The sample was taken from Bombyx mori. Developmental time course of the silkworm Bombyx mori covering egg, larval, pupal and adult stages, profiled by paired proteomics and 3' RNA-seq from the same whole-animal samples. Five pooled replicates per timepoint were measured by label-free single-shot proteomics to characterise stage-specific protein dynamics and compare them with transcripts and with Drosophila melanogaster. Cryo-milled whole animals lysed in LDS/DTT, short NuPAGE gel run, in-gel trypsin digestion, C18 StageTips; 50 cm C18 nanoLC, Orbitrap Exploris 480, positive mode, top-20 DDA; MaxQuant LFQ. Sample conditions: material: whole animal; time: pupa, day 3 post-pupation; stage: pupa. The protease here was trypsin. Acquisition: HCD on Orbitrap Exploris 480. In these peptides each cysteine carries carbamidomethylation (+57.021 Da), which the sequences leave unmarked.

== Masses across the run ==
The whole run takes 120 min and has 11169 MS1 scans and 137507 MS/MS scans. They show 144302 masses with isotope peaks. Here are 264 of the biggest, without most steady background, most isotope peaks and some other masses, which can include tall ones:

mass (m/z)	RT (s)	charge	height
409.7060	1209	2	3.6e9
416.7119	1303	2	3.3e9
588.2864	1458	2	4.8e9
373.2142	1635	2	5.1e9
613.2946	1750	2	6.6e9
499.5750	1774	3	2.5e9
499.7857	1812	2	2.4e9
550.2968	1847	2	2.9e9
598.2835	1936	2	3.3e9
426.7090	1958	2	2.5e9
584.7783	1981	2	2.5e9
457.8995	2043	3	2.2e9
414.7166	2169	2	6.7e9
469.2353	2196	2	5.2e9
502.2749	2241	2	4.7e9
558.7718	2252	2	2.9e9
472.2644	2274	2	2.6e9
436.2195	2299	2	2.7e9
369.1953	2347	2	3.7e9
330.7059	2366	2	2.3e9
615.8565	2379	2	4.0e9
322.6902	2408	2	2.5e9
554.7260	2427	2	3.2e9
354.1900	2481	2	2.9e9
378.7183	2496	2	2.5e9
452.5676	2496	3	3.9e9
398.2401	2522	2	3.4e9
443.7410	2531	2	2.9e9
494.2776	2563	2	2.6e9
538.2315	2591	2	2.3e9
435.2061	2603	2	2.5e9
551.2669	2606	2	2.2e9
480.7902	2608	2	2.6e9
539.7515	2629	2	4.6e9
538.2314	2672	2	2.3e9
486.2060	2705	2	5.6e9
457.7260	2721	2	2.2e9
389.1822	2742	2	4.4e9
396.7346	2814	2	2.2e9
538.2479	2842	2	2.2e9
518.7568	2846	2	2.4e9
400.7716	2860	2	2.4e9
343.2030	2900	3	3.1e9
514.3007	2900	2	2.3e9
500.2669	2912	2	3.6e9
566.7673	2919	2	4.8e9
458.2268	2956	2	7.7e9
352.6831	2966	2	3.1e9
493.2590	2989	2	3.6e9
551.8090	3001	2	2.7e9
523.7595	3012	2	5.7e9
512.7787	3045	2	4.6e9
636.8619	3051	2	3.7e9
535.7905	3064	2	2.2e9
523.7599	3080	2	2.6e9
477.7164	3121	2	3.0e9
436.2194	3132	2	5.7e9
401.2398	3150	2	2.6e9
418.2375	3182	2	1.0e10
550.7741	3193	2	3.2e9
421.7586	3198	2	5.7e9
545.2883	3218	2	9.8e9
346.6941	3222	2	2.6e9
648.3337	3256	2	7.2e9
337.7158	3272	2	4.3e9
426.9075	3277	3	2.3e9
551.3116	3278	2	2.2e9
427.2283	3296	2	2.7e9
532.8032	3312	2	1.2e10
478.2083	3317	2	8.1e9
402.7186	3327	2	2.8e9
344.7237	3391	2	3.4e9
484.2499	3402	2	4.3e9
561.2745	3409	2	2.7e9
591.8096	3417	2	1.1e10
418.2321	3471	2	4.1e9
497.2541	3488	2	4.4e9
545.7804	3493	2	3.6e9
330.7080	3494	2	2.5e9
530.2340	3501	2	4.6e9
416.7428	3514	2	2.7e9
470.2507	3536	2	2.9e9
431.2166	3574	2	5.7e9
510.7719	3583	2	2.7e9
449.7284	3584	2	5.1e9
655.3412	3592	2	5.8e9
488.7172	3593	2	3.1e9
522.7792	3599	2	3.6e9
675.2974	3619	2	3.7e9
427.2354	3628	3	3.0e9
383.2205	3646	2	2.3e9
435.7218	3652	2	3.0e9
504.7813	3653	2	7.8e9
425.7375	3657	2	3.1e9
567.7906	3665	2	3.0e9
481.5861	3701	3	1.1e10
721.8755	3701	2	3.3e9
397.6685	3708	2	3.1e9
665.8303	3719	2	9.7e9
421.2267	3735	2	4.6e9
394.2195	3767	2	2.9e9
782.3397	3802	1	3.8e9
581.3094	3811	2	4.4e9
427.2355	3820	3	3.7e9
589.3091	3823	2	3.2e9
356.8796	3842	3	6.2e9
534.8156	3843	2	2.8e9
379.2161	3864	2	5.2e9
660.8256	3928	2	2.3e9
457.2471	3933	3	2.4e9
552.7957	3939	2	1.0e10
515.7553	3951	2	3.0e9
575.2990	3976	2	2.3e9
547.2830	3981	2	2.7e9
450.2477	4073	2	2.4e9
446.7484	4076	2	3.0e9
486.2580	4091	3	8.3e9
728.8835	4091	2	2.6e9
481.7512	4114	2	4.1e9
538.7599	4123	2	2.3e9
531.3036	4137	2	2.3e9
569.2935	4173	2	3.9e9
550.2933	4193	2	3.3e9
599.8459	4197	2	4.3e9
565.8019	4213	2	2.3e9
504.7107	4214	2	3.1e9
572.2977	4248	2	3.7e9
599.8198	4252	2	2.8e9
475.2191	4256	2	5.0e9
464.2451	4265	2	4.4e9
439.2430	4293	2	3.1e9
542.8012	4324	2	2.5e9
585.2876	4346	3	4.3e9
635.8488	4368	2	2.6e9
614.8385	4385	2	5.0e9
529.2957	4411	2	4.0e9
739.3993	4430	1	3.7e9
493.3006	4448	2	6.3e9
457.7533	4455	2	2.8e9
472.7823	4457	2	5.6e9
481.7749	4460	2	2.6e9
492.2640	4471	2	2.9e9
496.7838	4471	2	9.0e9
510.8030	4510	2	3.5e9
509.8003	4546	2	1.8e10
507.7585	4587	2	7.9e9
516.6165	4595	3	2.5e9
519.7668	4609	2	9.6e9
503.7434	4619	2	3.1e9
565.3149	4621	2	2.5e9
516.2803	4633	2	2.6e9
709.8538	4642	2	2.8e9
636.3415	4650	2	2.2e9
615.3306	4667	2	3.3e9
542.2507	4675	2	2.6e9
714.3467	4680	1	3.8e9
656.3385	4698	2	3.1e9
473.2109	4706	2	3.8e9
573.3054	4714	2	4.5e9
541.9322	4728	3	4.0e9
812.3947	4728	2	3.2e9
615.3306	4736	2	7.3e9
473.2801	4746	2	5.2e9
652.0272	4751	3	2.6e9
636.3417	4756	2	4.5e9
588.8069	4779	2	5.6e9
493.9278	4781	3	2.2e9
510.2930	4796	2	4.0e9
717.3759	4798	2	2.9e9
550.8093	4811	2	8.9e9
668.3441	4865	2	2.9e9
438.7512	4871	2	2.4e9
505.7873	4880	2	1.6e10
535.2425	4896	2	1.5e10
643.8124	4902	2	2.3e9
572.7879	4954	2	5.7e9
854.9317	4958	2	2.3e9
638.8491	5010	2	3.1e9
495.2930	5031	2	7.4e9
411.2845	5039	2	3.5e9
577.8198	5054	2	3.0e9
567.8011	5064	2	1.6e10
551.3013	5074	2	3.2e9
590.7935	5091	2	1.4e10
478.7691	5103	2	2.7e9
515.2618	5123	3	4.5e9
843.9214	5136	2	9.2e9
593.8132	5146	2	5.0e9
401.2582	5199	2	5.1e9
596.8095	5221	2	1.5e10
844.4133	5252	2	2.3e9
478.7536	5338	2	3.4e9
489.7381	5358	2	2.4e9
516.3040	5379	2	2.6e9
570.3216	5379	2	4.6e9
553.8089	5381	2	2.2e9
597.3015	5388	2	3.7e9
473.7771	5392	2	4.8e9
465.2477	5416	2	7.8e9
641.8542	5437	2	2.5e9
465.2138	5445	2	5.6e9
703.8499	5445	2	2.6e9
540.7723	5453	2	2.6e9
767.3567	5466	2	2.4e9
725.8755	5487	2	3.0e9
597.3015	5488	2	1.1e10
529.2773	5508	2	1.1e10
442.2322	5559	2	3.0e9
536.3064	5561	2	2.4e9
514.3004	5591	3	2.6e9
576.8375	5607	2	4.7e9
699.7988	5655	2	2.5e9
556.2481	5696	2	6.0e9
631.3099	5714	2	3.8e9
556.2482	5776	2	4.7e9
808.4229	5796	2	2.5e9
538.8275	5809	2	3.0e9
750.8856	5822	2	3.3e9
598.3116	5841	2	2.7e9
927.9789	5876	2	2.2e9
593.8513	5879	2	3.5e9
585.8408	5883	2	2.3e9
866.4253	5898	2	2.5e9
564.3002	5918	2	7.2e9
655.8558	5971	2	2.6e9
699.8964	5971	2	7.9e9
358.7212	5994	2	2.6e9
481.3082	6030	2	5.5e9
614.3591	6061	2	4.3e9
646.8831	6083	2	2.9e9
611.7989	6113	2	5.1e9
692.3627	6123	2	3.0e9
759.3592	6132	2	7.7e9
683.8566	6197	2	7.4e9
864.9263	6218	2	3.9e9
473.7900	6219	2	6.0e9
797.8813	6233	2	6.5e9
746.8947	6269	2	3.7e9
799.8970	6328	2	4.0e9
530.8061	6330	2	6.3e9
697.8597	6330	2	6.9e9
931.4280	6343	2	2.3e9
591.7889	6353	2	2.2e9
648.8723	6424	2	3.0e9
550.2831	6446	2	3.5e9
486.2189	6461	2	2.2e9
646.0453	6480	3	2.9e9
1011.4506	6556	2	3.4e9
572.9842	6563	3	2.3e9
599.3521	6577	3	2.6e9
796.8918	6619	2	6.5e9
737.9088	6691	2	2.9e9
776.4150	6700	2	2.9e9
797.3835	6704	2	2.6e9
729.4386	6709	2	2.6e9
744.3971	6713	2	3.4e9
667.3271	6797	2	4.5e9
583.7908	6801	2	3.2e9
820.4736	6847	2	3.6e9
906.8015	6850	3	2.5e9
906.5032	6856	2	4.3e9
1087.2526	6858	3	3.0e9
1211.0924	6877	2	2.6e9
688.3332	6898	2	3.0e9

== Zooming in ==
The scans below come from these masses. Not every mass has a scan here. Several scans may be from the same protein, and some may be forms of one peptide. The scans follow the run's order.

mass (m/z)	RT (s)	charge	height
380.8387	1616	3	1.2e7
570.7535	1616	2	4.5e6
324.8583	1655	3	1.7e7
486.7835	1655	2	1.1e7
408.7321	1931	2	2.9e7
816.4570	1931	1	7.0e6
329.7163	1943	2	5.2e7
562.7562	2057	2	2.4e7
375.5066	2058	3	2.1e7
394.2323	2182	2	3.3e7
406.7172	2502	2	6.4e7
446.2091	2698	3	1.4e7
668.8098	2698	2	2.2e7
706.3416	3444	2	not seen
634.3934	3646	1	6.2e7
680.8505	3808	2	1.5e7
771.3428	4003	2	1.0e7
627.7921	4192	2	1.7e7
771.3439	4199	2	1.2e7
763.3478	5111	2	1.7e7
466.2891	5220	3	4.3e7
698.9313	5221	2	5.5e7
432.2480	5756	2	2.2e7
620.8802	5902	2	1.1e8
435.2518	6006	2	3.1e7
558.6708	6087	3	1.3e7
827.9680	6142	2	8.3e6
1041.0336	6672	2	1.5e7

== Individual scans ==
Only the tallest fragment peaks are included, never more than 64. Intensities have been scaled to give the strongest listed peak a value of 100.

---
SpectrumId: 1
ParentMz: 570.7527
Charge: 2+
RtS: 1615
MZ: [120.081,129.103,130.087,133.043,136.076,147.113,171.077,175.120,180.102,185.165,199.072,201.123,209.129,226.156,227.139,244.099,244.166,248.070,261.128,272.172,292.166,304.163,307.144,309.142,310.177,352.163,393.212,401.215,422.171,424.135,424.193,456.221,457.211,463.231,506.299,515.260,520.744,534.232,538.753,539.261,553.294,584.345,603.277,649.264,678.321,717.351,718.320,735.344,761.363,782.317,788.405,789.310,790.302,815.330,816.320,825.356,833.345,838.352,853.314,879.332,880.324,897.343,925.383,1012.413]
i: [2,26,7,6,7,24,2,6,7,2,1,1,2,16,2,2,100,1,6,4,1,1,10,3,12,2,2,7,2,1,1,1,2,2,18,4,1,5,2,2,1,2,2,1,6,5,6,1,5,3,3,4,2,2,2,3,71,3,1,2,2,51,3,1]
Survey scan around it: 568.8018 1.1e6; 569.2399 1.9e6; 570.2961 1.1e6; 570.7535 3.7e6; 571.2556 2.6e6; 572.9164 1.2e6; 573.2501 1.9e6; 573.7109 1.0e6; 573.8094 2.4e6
Proposed sequence: TM(ox)DRFDDPK
Match confidence: high
Protein: Vacuolar ATP synthase subunit S1 (101741915, A0A8R2M6D9)
Labelled peaks: 147.113 (y1) | 244.166 (y2) | 782.317 (b6) | 897.343 (b7) | 129.103 (y1-H2O) | 130.087 (y1-NH3) | 226.156 (y2-H2O) | 227.139 (y2-NH3) | 603.277 (y5-H2O) | 456.221 (b4-CH4SO) | 649.264 (b5-H2O) | 718.320 (b6-CH4SO) | 833.345 (b7-CH4SO) | 879.332 (b7-H2O) | 880.324 (b7-NH3) | 538.753 (precursor-CH4SO²⁺) | 534.232 (int(DRFD)) | 120.081 (imm(F))
Probably co-isolated: ESSCYNPER [z=2] - 175.120 (y1) | 304.163 (y2) | 401.215 (y3) | 515.260 (y4) | 678.321 (y5) | 838.352 (y6) | 925.383 (y7) | 1012.413 (y8)

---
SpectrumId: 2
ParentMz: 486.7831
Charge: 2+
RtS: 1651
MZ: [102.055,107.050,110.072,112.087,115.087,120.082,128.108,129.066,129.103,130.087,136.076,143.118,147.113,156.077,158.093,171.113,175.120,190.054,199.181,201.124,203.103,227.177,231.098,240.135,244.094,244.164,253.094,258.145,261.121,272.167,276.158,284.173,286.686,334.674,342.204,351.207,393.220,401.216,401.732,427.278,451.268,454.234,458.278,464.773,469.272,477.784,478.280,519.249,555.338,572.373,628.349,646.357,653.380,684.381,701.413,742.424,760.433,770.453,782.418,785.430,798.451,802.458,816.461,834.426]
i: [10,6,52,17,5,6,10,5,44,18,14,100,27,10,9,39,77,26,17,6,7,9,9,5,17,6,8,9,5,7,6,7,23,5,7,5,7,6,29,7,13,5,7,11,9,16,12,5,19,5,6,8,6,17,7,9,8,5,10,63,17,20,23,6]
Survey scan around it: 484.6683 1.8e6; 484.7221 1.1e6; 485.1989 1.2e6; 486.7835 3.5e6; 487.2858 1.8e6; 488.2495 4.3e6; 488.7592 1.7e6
Proposed sequence: AVTEQLRR
Match confidence: very high
Protein: G protein gamma domain-containing protein (A0A8R1WEP0)
Labelled peaks: 175.120 (y1) | 286.686 (y4²⁺) | 701.413 (y5) | 351.207 (y5²⁺) | 802.458 (y6) | 401.732 (y6²⁺) | 451.268 (y7²⁺) | 171.113 (b2) | 798.451 (b7) | 158.093 (y1-NH3) | 427.278 (y3-NH3) | 555.338 (y4-NH3) | 684.381 (y5-NH3) | 342.204 (y5-H2O²⁺) | 785.430 (y6-NH3) | 393.220 (y6-NH3²⁺) | 143.118 (a2) | 244.164 (a3) | 770.453 (a7) | 477.784 (precursor-H2O²⁺) | 201.124 (int(VT)) | 203.103 (int(TE-CO)) | 231.098 (int(TE)) | 102.055 (imm(E)) | 112.087 (imm(R-NH3))

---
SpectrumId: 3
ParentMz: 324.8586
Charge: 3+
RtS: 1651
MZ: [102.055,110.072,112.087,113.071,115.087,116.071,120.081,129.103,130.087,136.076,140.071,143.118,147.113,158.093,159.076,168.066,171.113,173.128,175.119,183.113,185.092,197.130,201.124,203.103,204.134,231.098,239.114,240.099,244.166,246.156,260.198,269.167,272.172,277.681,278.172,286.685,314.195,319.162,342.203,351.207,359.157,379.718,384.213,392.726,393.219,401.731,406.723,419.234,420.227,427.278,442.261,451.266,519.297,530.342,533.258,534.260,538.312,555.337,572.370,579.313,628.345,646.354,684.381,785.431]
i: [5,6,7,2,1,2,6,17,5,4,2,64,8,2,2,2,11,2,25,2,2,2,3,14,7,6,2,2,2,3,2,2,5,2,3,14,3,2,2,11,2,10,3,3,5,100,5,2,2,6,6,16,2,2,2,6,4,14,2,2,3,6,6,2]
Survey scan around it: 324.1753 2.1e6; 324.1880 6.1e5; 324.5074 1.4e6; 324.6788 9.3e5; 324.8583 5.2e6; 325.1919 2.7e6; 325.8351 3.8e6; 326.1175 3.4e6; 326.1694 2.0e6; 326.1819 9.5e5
Same neutral mass as scan 2, at another charge and at about the same time. The peaks in common include that scan's b2, y1, y4²⁺, y5²⁺, y6²⁺ and y7²⁺.
Proposed sequence: AVTEQLRR
Match confidence: very high
Protein: G protein gamma domain-containing protein (A0A8R1WEP0)
Labelled peaks: 175.119 (y1) | 572.370 (y4) | 286.685 (y4²⁺) | 351.207 (y5²⁺) | 401.731 (y6²⁺) | 451.266 (y7²⁺) | 171.113 (b2) | 158.093 (y1-NH3) | 314.195 (y2-NH3) | 427.278 (y3-NH3) | 555.337 (y4-NH3) | 278.172 (y4-NH3²⁺) | 684.381 (y5-NH3) | 342.203 (y5-H2O²⁺) | 785.431 (y6-NH3) | 392.726 (y6-H2O²⁺) | 393.219 (y6-NH3²⁺) | 442.261 (y7-H2O²⁺) | 143.118 (a2) | 244.166 (a3) | 173.128 (int(VT-CO)) | 183.113 (int(VT-H2O)) | 201.124 (int(VT)) | 203.103 (int(TE-CO)) | 231.098 (int(TE)) | 359.157 (int(TEQ)) | 102.055 (imm(E)) | 112.087 (imm(R-NH3))

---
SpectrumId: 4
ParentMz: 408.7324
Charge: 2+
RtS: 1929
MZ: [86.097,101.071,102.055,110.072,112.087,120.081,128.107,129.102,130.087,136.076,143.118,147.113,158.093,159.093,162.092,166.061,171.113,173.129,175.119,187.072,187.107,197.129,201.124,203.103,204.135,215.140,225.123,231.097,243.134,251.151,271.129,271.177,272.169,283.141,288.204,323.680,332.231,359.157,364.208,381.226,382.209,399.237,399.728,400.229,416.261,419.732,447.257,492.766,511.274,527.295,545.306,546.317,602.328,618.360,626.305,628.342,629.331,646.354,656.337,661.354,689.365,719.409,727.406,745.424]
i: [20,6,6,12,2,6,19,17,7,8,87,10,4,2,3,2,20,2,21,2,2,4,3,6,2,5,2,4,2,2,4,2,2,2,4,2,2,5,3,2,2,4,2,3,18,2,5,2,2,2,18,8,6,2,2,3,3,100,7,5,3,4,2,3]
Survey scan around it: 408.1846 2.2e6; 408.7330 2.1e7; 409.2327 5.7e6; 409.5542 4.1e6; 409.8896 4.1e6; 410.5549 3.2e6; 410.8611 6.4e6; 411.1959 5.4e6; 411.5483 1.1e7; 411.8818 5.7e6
Against scan 2, this peptide measures about 156.10 Da lighter. Shared peaks include scan 2's b2 and y1. Moved by the same mass, divided by the ion's charge: that scan's y5 to 545.306 (y4 here), y6 to 646.354 (y5 here), y6²⁺ to 323.680 (y5²⁺ here).
Proposed sequence: AVTEQLR
Match confidence: very high
Protein: G protein gamma domain-containing protein (A0A8R1WEP0)
Labelled peaks: 175.119 (y1) | 288.204 (y2) | 416.261 (y3) | 545.306 (y4) | 646.354 (y5) | 323.680 (y5²⁺) | 745.424 (y6) | 171.113 (b2) | 158.093 (y1-NH3) | 271.177 (y2-NH3) | 399.237 (y3-NH3) | 527.295 (y4-H2O) | 628.342 (y5-H2O) | 629.331 (y5-NH3) | 727.406 (y6-H2O) | 364.208 (y6-H2O²⁺) | 143.118 (a2) | 399.728 (precursor-H2O²⁺) | 173.129 (int(VT-CO)) | 201.124 (int(VT)) | 203.103 (int(TE-CO)) | 231.097 (int(TE)) | 359.157 (int(TEQ)) | 86.097 (imm(L/I)) | 101.071 (imm(Q)) | 102.055 (imm(E)) | 112.087 (imm(R-NH3))

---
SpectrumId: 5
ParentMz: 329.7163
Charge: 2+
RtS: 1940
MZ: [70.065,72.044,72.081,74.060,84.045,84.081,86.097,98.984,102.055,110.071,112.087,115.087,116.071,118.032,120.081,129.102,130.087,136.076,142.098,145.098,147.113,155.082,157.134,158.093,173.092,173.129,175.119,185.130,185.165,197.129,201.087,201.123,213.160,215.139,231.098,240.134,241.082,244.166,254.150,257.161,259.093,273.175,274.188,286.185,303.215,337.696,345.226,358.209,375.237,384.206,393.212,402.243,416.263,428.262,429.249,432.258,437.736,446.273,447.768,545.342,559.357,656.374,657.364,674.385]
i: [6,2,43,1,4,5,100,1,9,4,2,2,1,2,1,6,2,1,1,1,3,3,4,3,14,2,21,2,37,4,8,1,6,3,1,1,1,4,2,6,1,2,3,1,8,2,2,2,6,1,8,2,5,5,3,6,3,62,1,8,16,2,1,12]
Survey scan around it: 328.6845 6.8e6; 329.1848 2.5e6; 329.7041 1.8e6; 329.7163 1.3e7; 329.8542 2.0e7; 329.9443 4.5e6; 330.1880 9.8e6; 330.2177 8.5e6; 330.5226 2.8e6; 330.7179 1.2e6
Proposed sequence: no peptide assigned

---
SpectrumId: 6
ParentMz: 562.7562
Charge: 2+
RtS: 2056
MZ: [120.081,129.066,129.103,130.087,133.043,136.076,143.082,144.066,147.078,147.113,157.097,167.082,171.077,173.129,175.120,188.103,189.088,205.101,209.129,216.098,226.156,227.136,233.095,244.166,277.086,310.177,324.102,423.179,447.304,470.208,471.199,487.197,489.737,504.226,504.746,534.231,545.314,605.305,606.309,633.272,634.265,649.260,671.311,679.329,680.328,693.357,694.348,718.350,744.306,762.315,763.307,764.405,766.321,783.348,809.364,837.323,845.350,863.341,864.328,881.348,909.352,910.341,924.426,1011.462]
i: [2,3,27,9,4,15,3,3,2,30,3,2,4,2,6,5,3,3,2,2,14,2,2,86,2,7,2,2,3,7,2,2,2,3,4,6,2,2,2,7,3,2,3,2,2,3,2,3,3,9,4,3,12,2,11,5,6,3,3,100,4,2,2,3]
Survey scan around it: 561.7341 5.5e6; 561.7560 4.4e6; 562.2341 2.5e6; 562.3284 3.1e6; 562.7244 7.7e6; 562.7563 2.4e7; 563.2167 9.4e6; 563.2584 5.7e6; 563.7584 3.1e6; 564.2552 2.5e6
Relative to scan 1, this peptide measures about 15.99 Da lighter. The peaks in common include scan 1's y1 and y2. Shifted by that mass: that scan's b6 to 766.321, b7 to 881.348.
Proposed sequence: TMDRFDDPK
Match confidence: very high
Protein: Vacuolar ATP synthase subunit S1 (101741915, A0A8R2M6D9)
Labelled peaks: 147.113 (y1) | 244.166 (y2) | 233.095 (b2) | 504.226 (b4) | 766.321 (b6) | 881.348 (b7) | 129.103 (y1-H2O) | 130.087 (y1-NH3) | 226.156 (y2-H2O) | 487.197 (b4-NH3) | 634.265 (b5-NH3) | 863.341 (b7-H2O) | 864.328 (b7-NH3) | 205.101 (a2) | 534.231 (int(DRFD)) | 120.081 (imm(F))
Probably co-isolated: NTM(ox)EYCYK [z=2] - 216.098 (b2) | 310.177 (y2) | 470.208 (y3) | 633.272 (y4) | 762.315 (y5) | 909.352 (y6)

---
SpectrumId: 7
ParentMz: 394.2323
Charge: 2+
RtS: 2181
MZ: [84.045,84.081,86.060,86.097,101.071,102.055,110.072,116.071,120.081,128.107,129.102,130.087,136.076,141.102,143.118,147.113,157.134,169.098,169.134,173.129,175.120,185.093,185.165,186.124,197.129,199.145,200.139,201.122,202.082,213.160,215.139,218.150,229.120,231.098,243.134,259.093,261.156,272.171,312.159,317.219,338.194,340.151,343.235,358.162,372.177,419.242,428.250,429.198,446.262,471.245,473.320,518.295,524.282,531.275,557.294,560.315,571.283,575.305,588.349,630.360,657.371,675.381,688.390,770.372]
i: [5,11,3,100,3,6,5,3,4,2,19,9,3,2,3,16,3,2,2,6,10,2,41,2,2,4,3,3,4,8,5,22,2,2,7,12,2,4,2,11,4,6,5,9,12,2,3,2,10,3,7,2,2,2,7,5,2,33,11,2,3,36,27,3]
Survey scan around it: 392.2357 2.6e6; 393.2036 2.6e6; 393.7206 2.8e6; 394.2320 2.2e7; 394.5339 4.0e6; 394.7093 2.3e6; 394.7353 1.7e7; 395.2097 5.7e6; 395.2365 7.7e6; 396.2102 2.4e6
Proposed sequence: VLEEVAK
Match confidence: high
Alternatives: VIEEVAK [very low]
Protein: Vacuolar ATP synthase subunit S1 (101741915, A0A8R2M6D9)
Labelled peaks under the best match: 147.113 (y1) | 218.150 (y2) | 317.219 (y3) | 446.262 (y4) | 575.305 (y5) | 688.390 (y6) | 213.160 (b2) | 471.245 (b4) | 129.102 (y1-H2O) | 130.087 (y1-NH3) | 200.139 (y2-H2O) | 201.122 (y2-NH3) | 428.250 (y4-H2O) | 557.294 (y5-H2O) | 185.165 (a2) | 215.139 (int(LE-CO)) | 229.120 (int(EV)) | 231.098 (int(EE-CO)) | 243.134 (int(LE)) | 259.093 (int(EE)) | 340.151 (int(EEV-H2O)) | 358.162 (int(EEV)) | 372.177 (int(LEE)) | 429.198 (int(EEVA)) | 84.045 (imm(E-H2O)) | 84.081 (imm(K-NH3)) | 86.097 (imm(L/I)) | 102.055 (imm(E))

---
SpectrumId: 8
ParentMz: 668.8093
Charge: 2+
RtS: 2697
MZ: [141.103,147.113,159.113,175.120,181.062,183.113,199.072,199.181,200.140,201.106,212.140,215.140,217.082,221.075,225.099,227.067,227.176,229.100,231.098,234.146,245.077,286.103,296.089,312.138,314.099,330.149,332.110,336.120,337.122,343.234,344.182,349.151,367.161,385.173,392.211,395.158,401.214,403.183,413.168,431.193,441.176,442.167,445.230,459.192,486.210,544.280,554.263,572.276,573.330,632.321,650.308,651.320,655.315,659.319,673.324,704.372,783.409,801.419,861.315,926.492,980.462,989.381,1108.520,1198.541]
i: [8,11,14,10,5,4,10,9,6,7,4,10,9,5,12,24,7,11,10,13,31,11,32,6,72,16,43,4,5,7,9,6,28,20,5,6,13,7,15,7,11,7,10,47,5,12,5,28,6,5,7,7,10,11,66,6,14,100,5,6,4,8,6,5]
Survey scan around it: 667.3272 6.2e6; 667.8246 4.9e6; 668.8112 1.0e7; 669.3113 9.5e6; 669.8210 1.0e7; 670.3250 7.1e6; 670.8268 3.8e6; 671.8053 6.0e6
Proposed sequence: HSNFMEDQISK at M+1
Match confidence: high
Protein: Vacuolar ATP synthase subunit S1 (101741915, A0A8R2M6D9)
Labelled peaks: 147.113 (y1) | 234.146 (y2) | 1198.541 (y10) | 225.099 (b2) | 486.210 (b4) | 861.315 (b7) | 989.381 (b8)

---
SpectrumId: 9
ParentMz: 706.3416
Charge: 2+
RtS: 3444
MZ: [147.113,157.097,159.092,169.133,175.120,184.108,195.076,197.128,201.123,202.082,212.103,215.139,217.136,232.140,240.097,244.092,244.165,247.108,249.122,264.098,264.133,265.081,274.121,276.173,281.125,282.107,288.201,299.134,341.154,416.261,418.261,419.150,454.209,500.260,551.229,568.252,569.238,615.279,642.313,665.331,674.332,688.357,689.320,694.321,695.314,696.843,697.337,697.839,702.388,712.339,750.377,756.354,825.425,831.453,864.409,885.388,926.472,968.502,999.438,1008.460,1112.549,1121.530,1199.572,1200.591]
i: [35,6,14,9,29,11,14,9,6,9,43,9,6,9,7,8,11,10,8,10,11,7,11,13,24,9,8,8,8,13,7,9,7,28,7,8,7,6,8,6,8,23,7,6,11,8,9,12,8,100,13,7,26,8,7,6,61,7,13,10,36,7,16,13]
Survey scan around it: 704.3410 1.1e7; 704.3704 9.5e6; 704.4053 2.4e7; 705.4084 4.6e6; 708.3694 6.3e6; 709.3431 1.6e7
Proposed sequence: NPSWTIPDTHSR at M+1
Match confidence: very high
Protein: Vacuolar ATP synthase subunit S1 (101741915, A0A8R2M6D9)
Labelled peaks: 175.120 (y1) | 500.260 (y4) | 615.279 (y5) | 712.339 (y6) | 825.425 (y7) | 926.472 (y8) | 1112.549 (y9) | 1199.572 (y10) | 212.103 (b2) | 299.134 (b3) | 694.321 (y6-H2O) | 695.314 (y6-NH3) | 195.076 (b2-NH3) | 281.125 (b3-H2O) | 282.107 (b3-NH3) | 568.252 (b5-H2O) | 569.238 (b5-NH3) | 184.108 (a2) | 696.843 (precursor-H2O²⁺) | 697.337 (precursor-NH3²⁺) | 197.128 (int(TI-H2O)) | 215.139 (int(TI)) | 274.121 (int(SW)) | 159.092 (imm(W)) | 697.839 (precursor-NH3²⁺ 13C)

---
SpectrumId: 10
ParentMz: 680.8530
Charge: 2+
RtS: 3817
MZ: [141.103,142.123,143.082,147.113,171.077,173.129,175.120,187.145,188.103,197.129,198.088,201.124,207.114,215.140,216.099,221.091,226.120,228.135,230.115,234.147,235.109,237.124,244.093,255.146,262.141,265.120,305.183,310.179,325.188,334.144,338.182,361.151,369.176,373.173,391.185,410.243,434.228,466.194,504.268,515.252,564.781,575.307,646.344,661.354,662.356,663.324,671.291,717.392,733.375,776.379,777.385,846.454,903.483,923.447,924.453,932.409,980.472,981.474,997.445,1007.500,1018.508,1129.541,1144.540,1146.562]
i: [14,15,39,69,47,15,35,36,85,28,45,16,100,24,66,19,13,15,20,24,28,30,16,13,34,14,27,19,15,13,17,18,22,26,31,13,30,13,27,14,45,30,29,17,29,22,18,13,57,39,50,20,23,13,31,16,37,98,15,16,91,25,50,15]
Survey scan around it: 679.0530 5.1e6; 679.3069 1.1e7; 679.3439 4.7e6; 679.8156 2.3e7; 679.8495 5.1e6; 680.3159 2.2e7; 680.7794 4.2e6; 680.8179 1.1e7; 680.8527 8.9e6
Proposed sequence: LTQN(deam)GLSAAIEDK
Match confidence: very high
Protein: Vacuolar ATP synthase subunit S1 (101741915, A0A8R2M6D9)
Labelled peaks: 147.113 (y1) | 262.141 (y2) | 391.185 (y3) | 504.268 (y4) | 575.307 (y5) | 646.344 (y6) | 733.375 (y7) | 846.454 (y8) | 903.483 (y9) | 1018.508 (y10) | 1146.562 (y11) | 215.140 (b2) | 515.252 (b5) | 373.173 (y3-H2O) | 1129.541 (y11-NH3) | 564.781 (y11-H2O²⁺) | 197.129 (b2-H2O) | 325.188 (b3-H2O) | 187.145 (a2) | 230.115 (int(SAA))

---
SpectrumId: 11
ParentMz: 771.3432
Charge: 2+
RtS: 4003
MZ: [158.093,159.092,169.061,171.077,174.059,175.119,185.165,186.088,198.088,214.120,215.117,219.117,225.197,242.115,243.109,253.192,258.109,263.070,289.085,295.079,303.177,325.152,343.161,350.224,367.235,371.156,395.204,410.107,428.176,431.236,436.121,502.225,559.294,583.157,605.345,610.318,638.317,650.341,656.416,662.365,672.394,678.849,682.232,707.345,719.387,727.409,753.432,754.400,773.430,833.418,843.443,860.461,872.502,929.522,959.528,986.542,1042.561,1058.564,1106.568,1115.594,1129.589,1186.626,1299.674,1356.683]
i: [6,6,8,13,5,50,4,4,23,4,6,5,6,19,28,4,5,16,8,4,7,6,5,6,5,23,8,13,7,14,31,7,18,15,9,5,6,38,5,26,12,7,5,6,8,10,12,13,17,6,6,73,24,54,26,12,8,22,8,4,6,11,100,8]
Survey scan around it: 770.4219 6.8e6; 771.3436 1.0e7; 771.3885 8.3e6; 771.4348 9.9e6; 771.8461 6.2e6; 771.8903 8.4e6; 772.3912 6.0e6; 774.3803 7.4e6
Proposed sequence: (ac)-MDM(ox)M(ox)VSTLQQQR
Match confidence: very high
Protein: G protein gamma domain-containing protein (A0A8R1WEP0)
Labelled peaks: 175.119 (y1) | 303.177 (y2) | 431.236 (y3) | 559.294 (y4) | 773.430 (y6) | 860.461 (y7) | 959.528 (y8) | 1106.568 (y9) | 174.059 (b1) | 289.085 (b2) | 436.121 (b3) | 583.157 (b4) | 682.232 (b5) | 158.093 (y1-NH3) | 1042.561 (y9-CH4SO) | 410.107 (int(DM(ox)M(ox)))

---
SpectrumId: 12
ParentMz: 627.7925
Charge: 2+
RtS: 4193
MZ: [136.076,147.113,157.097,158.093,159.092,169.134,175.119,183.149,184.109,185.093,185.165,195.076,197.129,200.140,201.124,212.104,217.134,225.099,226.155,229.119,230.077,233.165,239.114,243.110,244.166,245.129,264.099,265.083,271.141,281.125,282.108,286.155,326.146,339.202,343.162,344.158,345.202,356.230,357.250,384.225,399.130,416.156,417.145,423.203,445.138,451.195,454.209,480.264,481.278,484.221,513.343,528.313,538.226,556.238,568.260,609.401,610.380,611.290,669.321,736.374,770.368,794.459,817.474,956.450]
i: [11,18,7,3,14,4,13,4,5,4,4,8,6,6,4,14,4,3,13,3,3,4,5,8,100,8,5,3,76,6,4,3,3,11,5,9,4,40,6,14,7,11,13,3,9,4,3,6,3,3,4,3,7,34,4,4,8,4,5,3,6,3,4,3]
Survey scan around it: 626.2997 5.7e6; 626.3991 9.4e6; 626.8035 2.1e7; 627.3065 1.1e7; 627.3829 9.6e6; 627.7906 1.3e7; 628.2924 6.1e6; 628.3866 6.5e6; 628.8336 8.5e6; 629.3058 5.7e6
Proposed sequence: NPSWTIPDTHS
Match confidence: very high
Protein: Vacuolar ATP synthase subunit S1 (101741915, A0A8R2M6D9)
Labelled peaks: 243.110 (y2) | 344.158 (y3) | 556.238 (y5) | 669.321 (y6) | 770.368 (y7) | 956.450 (y8) | 212.104 (b2) | 225.099 (y2-H2O) | 326.146 (y3-H2O) | 538.226 (y5-H2O) | 195.076 (b2-NH3) | 281.125 (b3-H2O) | 282.108 (b3-NH3) | 184.109 (a2) | 271.141 (a3) | 451.195 (int(PDTH)) | 159.092 (imm(W))

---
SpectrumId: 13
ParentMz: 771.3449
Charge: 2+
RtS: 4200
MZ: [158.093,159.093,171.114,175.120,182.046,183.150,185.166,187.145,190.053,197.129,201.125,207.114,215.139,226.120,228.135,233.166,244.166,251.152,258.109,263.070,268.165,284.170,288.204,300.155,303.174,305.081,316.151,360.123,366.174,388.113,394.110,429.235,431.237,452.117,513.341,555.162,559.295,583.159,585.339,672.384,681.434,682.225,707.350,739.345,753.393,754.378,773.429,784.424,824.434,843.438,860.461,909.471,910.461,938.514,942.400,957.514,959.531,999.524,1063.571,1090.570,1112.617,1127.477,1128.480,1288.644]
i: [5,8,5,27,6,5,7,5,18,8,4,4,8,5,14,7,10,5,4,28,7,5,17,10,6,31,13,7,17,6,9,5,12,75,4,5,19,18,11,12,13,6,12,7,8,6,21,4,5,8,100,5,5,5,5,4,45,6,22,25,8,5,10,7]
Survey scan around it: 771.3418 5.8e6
Same precursor as scan 11, but 3 min later. A modification may sit on another residue here, which would move the fragments between the two sites. Shared peaks include that scan's b5, y1, y2, y3, y4, y6, y7 and y8.
Proposed sequence: (ac)-M(ox)DM(ox)MVSTLQQQR
Match confidence: very high
Protein: G protein gamma domain-containing protein (A0A8R1WEP0)
Labelled peaks: 175.120 (y1) | 303.174 (y2) | 431.237 (y3) | 559.295 (y4) | 672.384 (y5) | 773.429 (y6) | 860.461 (y7) | 959.531 (y8) | 1090.570 (y9) | 190.053 (b1) | 305.081 (b2) | 452.117 (b3) | 583.159 (b4) | 682.225 (b5) | 158.093 (y1-NH3) | 843.438 (y7-NH3) | 555.162 (a4) | 739.345 (precursor-CH4SO²⁺) | 187.145 (int(TL-CO)) | 197.129 (int(TL-H2O)) | 215.139 (int(TL)) | 263.070 (int(DM(ox))) | 394.110 (int(DM(ox)M))

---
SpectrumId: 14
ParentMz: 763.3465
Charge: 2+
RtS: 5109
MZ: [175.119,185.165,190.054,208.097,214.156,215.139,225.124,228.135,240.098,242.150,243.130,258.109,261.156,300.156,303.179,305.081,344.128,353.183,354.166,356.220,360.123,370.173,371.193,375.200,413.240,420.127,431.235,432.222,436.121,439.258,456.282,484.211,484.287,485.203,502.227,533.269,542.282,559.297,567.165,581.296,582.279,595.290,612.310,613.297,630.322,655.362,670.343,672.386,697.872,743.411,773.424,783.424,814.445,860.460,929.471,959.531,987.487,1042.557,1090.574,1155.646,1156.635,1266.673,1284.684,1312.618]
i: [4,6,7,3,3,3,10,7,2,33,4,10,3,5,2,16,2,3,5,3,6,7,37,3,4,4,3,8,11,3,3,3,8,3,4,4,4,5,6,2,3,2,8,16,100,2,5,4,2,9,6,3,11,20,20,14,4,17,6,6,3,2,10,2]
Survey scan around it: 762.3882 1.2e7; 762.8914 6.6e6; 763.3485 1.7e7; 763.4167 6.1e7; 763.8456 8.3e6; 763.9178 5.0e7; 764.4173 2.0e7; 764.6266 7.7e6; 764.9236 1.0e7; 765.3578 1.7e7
Relative to scan 11, this peptide measures about 15.99 Da lighter. Recurring here: that scan's b3, y1, y2, y3, y4, y6, y7 and y8. Moved by the same mass: scan 11's b4 to 567.165, y9 to 1090.574.
Proposed sequence: (ac)-M(ox)DMMVSTLQQQR
Match confidence: very high
Protein: G protein gamma domain-containing protein (A0A8R1WEP0)
Labelled peaks: 175.119 (y1) | 303.179 (y2) | 431.235 (y3) | 559.297 (y4) | 672.386 (y5) | 773.424 (y6) | 860.460 (y7) | 959.531 (y8) | 1090.574 (y9) | 190.054 (b1) | 305.081 (b2) | 436.121 (b3) | 567.165 (b4) | 655.362 (y5-NH3)
Probably co-isolated: IQELLDAIPTGNNK [z=2] - 242.150 (b2) | 261.156 (y2) | 371.193 (b3) | 375.200 (y3) | 432.222 (y4) | 533.269 (y5) | 630.322 (y6) | 743.411 (y7) | 783.424 (b7) | 814.445 (y8) | 929.471 (y9) | 1042.557 (y10) | 1155.646 (y11) | 1284.684 (y12)

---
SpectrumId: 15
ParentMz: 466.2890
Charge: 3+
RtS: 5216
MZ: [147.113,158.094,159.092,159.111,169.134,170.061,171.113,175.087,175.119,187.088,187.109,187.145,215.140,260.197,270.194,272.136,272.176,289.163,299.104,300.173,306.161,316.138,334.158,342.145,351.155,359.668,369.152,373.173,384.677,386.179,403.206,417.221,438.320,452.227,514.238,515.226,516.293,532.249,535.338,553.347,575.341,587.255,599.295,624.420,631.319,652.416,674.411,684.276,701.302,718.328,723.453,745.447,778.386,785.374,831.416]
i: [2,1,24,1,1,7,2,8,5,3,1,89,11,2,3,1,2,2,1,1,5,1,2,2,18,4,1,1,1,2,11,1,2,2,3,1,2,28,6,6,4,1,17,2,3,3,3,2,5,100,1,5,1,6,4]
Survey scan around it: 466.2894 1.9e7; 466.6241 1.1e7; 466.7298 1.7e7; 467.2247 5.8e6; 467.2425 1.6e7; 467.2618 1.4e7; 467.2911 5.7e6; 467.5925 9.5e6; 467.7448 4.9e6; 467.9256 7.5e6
Proposed sequence: RIPVSVAVSDIIK
Match confidence: very high
Protein: G protein gamma domain-containing protein (A0A8R1WEP0)
Labelled peaks: 147.113 (y1) | 260.197 (y2) | 187.145 (y3²⁺) | 575.341 (y5) | 674.411 (y6) | 745.447 (y7) | 270.194 (b2) | 553.347 (b5) | 652.416 (b6) | 723.453 (b7) | 175.119 (b3-H2O²⁺) | 535.338 (b5-H2O) | 624.420 (a6) | 373.173 (int(AVSD))

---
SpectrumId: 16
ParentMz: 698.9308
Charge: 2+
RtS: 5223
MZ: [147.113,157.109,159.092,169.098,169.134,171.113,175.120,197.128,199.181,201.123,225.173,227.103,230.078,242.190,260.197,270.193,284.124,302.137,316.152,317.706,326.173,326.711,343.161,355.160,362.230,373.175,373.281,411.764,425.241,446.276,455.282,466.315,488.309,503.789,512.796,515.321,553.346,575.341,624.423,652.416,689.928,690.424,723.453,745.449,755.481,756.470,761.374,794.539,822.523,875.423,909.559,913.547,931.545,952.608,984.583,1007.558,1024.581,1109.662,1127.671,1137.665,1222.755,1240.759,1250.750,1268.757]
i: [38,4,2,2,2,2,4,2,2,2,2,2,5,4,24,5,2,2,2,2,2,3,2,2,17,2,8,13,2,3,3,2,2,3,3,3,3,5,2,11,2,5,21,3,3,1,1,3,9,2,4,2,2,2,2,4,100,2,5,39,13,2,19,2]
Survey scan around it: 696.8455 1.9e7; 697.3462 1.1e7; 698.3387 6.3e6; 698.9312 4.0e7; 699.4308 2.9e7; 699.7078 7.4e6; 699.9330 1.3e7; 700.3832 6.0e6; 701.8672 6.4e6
Same neutral mass as scan 15, at another charge and at about the same time. The peaks in common include that scan's b2, b5, b6, b7, y1, y2, y5 and y7.
Proposed sequence: RIPVSVAVSDIIK
Match confidence: very high
Protein: G protein gamma domain-containing protein (A0A8R1WEP0)
Labelled peaks: 147.113 (y1) | 260.197 (y2) | 373.281 (y3) | 488.309 (y4) | 575.341 (y5) | 745.449 (y7) | 931.545 (y9) | 1127.671 (y11) | 1240.759 (y12) | 270.193 (b2) | 466.315 (b4) | 553.346 (b5) | 652.416 (b6) | 326.711 (b6²⁺) | 723.453 (b7) | 362.230 (b7²⁺) | 822.523 (b8) | 411.764 (b8²⁺) | 909.559 (b9) | 455.282 (b9²⁺) | 1024.581 (b10) | 512.796 (b10²⁺) | 1137.665 (b11) | 1250.750 (b12) | 1109.662 (y11-H2O) | 317.706 (b6-H2O²⁺) | 446.276 (b9-H2O²⁺) | 1007.558 (b10-NH3) | 503.789 (b10-H2O²⁺) | 624.423 (a6) | 1222.755 (a12) | 689.928 (precursor-H2O²⁺) | 690.424 (precursor-NH3²⁺) | 169.134 (int(PV-CO)) | 171.113 (int(VA)) | 197.128 (int(PV)) | 284.124 (int(VSD-H2O)) | 302.137 (int(VSD)) | 316.152 (int(SDI)) | 373.175 (int(AVSD))

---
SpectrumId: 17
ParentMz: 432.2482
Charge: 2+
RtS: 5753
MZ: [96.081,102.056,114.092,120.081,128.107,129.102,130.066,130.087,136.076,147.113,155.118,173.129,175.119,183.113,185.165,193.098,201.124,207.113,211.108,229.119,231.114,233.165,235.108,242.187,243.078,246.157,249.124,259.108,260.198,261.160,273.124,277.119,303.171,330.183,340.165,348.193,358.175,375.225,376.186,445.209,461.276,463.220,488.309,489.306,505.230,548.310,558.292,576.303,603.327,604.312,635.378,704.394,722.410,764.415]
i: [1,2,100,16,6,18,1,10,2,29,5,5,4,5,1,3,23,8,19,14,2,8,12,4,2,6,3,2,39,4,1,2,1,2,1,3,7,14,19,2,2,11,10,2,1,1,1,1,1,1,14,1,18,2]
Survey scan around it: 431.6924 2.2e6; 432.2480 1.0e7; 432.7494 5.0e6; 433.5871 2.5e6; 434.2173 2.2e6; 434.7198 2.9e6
Proposed sequence: (ac)-VSFIDIK
Match confidence: high
Protein: Vacuolar ATP synthase subunit S1 (101741915, A0A8R2M6D9)
Labelled peaks: 147.113 (y1) | 260.198 (y2) | 375.225 (y3) | 488.309 (y4) | 635.378 (y5) | 722.410 (y6) | 229.119 (b2) | 376.186 (b3) | 129.102 (y1-H2O) | 130.087 (y1-NH3) | 242.187 (y2-H2O) | 704.394 (y6-H2O) | 211.108 (b2-H2O) | 358.175 (b3-H2O) | 114.092 (a1) | 201.124 (a2) | 348.193 (a3) | 207.113 (int(SF-CO)) | 233.165 (int(FI-CO)) | 235.108 (int(SF)) | 261.160 (int(FI)) | 463.220 (int(SFID)) | 120.081 (imm(F))

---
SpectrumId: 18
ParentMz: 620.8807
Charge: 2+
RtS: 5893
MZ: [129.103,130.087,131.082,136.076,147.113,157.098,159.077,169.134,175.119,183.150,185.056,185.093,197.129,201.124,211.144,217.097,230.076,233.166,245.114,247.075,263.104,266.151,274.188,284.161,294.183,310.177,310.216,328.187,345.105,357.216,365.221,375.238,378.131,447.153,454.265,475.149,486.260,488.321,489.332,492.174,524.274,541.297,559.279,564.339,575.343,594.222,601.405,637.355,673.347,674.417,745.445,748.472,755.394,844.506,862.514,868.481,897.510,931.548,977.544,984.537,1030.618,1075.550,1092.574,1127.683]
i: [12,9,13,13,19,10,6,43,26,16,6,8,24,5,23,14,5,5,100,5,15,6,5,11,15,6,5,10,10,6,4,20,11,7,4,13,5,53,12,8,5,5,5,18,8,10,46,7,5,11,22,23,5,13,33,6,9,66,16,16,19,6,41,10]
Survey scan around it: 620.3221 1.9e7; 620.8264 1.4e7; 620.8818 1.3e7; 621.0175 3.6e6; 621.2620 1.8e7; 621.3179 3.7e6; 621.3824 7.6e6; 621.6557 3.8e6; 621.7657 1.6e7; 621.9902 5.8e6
Against scan 15, the neutral mass is about 156.10 Da lighter. Recurring here: scan 15's y1, y5, y6 and y7.
Proposed sequence: IPVSVAVSDIIK
Match confidence: very high
Protein: G protein gamma domain-containing protein (A0A8R1WEP0)
Labelled peaks: 147.113 (y1) | 575.343 (y5) | 674.417 (y6) | 745.445 (y7) | 844.506 (y8) | 931.548 (y9) | 1030.618 (y10) | 1127.683 (y11) | 564.339 (y11²⁺) | 211.144 (b2) | 310.216 (b3) | 868.481 (b9) | 129.103 (y1-H2O) | 130.087 (y1-NH3) | 183.150 (a2) | 266.151 (int(PVS-H2O)) | 284.161 (int(PVS)) | 357.216 (int(VSVA)) | 454.265 (int(PVSVA))
Probably co-isolated: SAPSFLLDVYK [z=2] - 159.077 (b2) | 310.177 (y2) | 524.274 (y4) | 637.355 (y5) | 897.510 (y7) | 984.537 (y8)

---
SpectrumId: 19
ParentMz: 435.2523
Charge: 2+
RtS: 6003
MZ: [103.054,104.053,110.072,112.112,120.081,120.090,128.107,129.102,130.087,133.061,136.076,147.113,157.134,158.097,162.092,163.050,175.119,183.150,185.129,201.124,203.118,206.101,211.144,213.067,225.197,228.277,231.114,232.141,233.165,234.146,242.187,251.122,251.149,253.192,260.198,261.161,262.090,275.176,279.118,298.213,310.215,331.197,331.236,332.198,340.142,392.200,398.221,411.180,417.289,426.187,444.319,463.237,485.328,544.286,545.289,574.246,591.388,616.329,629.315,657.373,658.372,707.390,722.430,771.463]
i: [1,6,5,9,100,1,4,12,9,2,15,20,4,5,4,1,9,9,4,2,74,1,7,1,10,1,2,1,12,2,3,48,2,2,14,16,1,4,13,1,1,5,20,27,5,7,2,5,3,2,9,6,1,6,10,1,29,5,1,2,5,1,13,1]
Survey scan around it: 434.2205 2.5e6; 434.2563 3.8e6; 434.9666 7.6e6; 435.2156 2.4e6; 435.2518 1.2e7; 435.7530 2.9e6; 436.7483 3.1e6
Proposed sequence: FMFIALK
Match confidence: very high
Protein: Vacuolar ATP synthase subunit S1 (101741915, A0A8R2M6D9)
Labelled peaks: 147.113 (y1) | 260.198 (y2) | 331.236 (y3) | 444.319 (y4) | 591.388 (y5) | 722.430 (y6) | 279.118 (b2) | 426.187 (b3) | 129.102 (y1-H2O) | 130.087 (y1-NH3) | 242.187 (y2-H2O) | 251.122 (a2) | 157.134 (int(IA-CO)) | 185.129 (int(IA)) | 233.165 (int(FI-CO)) | 261.161 (int(FI)) | 298.213 (int(IAL)) | 332.198 (int(FIA)) | 392.200 (int(MFI)) | 463.237 (int(MFIA)) | 104.053 (imm(M)) | 120.081 (imm(F))

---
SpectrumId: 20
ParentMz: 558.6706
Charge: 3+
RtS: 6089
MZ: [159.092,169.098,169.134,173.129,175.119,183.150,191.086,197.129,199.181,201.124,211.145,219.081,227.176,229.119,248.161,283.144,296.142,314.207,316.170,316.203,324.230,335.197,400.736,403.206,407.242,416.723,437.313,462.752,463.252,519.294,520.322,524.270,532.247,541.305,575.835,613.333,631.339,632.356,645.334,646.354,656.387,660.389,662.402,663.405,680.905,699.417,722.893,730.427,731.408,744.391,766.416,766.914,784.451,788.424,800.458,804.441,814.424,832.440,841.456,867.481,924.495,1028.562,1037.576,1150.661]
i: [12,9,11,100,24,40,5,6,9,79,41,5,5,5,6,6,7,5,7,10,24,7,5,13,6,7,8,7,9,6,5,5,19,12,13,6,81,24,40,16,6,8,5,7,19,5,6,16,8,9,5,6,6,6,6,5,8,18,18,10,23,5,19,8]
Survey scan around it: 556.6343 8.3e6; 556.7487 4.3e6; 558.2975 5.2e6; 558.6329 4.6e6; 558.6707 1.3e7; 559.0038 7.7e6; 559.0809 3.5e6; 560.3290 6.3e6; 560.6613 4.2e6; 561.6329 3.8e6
Proposed sequence: SLLPIILGHVPAGASTK
Match confidence: very high
Protein: Acid lipase-2 (101739402, H9J5B8)
Labelled peaks: 248.161 (y2) | 335.197 (y3) | 463.252 (y5) | 631.339 (y7) | 316.170 (y7²⁺) | 867.481 (y9) | 924.495 (y10) | 462.752 (y10²⁺) | 1037.576 (y11) | 519.294 (y11²⁺) | 1150.661 (y12) | 575.835 (y12²⁺) | 680.905 (y14²⁺) | 201.124 (b2) | 314.207 (b3) | 159.092 (y3-H2O²⁺) | 613.333 (y7-H2O) | 173.129 (a2) | 169.098 (int(PA)) | 169.134 (int(VP-CO)) | 183.150 (int(LP-CO)) | 197.129 (int(VP)) | 199.181 (int(LL-CO)) | 211.145 (int(LP)) | 227.176 (int(LL)) | 324.230 (int(LLP)) | 407.242 (int(LGHV)) | 437.313 (int(LLPI))

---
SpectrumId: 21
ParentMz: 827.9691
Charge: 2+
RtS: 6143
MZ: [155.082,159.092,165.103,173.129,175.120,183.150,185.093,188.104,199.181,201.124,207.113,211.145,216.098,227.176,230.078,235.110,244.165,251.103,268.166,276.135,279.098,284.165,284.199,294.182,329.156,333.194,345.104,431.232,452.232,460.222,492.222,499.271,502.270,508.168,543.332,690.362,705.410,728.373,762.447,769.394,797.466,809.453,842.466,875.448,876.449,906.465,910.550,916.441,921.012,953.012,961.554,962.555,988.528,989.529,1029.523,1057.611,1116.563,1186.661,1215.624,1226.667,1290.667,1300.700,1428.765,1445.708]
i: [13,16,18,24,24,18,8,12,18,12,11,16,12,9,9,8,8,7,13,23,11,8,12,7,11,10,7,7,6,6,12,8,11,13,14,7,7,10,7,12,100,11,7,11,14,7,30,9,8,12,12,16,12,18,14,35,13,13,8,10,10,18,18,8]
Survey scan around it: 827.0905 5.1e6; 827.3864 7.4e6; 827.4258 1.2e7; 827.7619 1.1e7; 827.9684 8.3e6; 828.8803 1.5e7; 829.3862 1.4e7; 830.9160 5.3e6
Proposed sequence: LLGANEFLPQNAVLR
Match confidence: very high
Protein: Acid lipase-2 (101739402, H9J5B8)
Labelled peaks: 175.120 (y1) | 797.466 (y7) | 910.550 (y8) | 1057.611 (y9) | 1186.661 (y10) | 1300.700 (y11) | 1428.765 (y13) | 227.176 (b2) | 284.199 (b3) | 199.181 (a2)

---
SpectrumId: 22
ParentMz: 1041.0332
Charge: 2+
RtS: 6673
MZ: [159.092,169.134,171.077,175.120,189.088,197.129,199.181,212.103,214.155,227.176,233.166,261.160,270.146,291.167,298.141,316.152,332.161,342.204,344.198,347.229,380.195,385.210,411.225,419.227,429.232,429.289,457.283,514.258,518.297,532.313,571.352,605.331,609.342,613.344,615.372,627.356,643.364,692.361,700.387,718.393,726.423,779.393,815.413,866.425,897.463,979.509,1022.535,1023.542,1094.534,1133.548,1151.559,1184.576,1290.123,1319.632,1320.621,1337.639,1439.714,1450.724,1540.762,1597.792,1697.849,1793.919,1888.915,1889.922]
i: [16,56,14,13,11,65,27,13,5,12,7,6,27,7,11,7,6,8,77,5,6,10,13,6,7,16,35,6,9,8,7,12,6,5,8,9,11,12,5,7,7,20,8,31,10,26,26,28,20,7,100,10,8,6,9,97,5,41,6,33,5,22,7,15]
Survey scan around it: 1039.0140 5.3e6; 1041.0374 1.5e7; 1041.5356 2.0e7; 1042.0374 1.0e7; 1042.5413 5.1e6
Proposed sequence: STVPVFLWGDLSSSSGNSLK
Match confidence: very high
Protein: Vacuolar ATP synthase subunit S1 (101741915, A0A8R2M6D9)
Labelled peaks: 347.229 (y3) | 518.297 (y5) | 605.331 (y6) | 692.361 (y7) | 779.393 (y8) | 866.425 (y9) | 979.509 (y10) | 1094.534 (y11) | 1151.559 (y12) | 1337.639 (y13) | 1450.724 (y14) | 1597.792 (y15) | 1793.919 (y17) | 897.463 (y17²⁺) | 189.088 (b2) | 385.210 (b4) | 1133.548 (y12-H2O) | 1319.632 (y13-H2O) | 1320.621 (y13-NH3) | 171.077 (b2-H2O) | 270.146 (b3-H2O) | 726.423 (b7-H2O) | 169.134 (int(VP-CO)) | 197.129 (int(VP)) | 233.166 (int(FL-CO)) | 261.160 (int(FL)) | 298.141 (int(DLS-H2O)) | 316.152 (int(DLS)) | 344.198 (int(PVF)) | 457.283 (int(PVFL)) | 643.364 (int(PVFLW)) | 700.387 (int(PVFLWG)) | 159.092 (imm(W))

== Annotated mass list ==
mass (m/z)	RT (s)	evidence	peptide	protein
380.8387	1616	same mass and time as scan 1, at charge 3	TM(ox)DRFDDPK	Vacuolar ATP synthase subunit S1 (A0A8R2M6D9)
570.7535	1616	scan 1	TM(ox)DRFDDPK	Vacuolar ATP synthase subunit S1 (A0A8R2M6D9)
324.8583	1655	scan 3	AVTEQLRR	G protein gamma domain-containing protein (A0A8R1WEP0)
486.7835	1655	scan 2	AVTEQLRR	G protein gamma domain-containing protein (A0A8R1WEP0)
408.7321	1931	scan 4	AVTEQLR	G protein gamma domain-containing protein (A0A8R1WEP0)
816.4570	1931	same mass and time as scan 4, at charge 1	AVTEQLR	G protein gamma domain-containing protein (A0A8R1WEP0)
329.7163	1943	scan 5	not assigned	-
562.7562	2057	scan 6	TMDRFDDPK	Vacuolar ATP synthase subunit S1 (A0A8R2M6D9)
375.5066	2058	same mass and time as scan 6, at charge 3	TMDRFDDPK	Vacuolar ATP synthase subunit S1 (A0A8R2M6D9)
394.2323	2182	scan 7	VLEEVAK	Vacuolar ATP synthase subunit S1 (A0A8R2M6D9)
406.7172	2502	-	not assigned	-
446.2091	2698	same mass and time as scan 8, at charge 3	HSNFMEDQISK at M+1	Vacuolar ATP synthase subunit S1 (A0A8R2M6D9)
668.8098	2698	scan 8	HSNFMEDQISK at M+1	Vacuolar ATP synthase subunit S1 (A0A8R2M6D9)
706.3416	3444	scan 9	NPSWTIPDTHSR at M+1	Vacuolar ATP synthase subunit S1 (A0A8R2M6D9)
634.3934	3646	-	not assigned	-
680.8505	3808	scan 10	LTQN(deam)GLSAAIEDK	Vacuolar ATP synthase subunit S1 (A0A8R2M6D9)
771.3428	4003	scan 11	(ac)-MDM(ox)M(ox)VSTLQQQR	G protein gamma domain-containing protein (A0A8R1WEP0)
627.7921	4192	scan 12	NPSWTIPDTHS	Vacuolar ATP synthase subunit S1 (A0A8R2M6D9)
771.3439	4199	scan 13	(ac)-M(ox)DM(ox)MVSTLQQQR	G protein gamma domain-containing protein (A0A8R1WEP0)
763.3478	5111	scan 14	(ac)-M(ox)DMMVSTLQQQR	G protein gamma domain-containing protein (A0A8R1WEP0)
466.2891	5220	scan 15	RIPVSVAVSDIIK	G protein gamma domain-containing protein (A0A8R1WEP0)
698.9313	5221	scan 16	RIPVSVAVSDIIK	G protein gamma domain-containing protein (A0A8R1WEP0)
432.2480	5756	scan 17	(ac)-VSFIDIK	Vacuolar ATP synthase subunit S1 (A0A8R2M6D9)
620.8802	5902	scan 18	IPVSVAVSDIIK	G protein gamma domain-containing protein (A0A8R1WEP0)
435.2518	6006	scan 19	FMFIALK	Vacuolar ATP synthase subunit S1 (A0A8R2M6D9)
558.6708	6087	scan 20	SLLPIILGHVPAGASTK	Acid lipase-2 (H9J5B8)
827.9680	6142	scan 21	LLGANEFLPQNAVLR	Acid lipase-2 (H9J5B8)
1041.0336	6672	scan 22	STVPVFLWGDLSSSSGNSLK	Vacuolar ATP synthase subunit S1 (A0A8R2M6D9)

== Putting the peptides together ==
- Scans 1, 6, 7, 8, 9, 10, 12, 17, 19 and 22: 9 peptides of Vacuolar ATP synthase subunit S1 (101741915, A0A8R2M6D9). These scans cover residues 19-38, 110-116, 123-135, 139-145, 160-170, 185-196, 324-330 and 384-392 of its 402 residues.
- Scans 2, 3, 4, 11, 13, 14, 15, 16 and 18: 5 peptides of G protein gamma domain-containing protein (A0A8R1WEP0). These scans cover residues 1-20 and 26-38 of its 70 residues.
- Scans 20 and 21: 2 peptides of Acid lipase-2 (101739402, H9J5B8). These scans cover residues 321-335 and 370-386 of its 509 residues.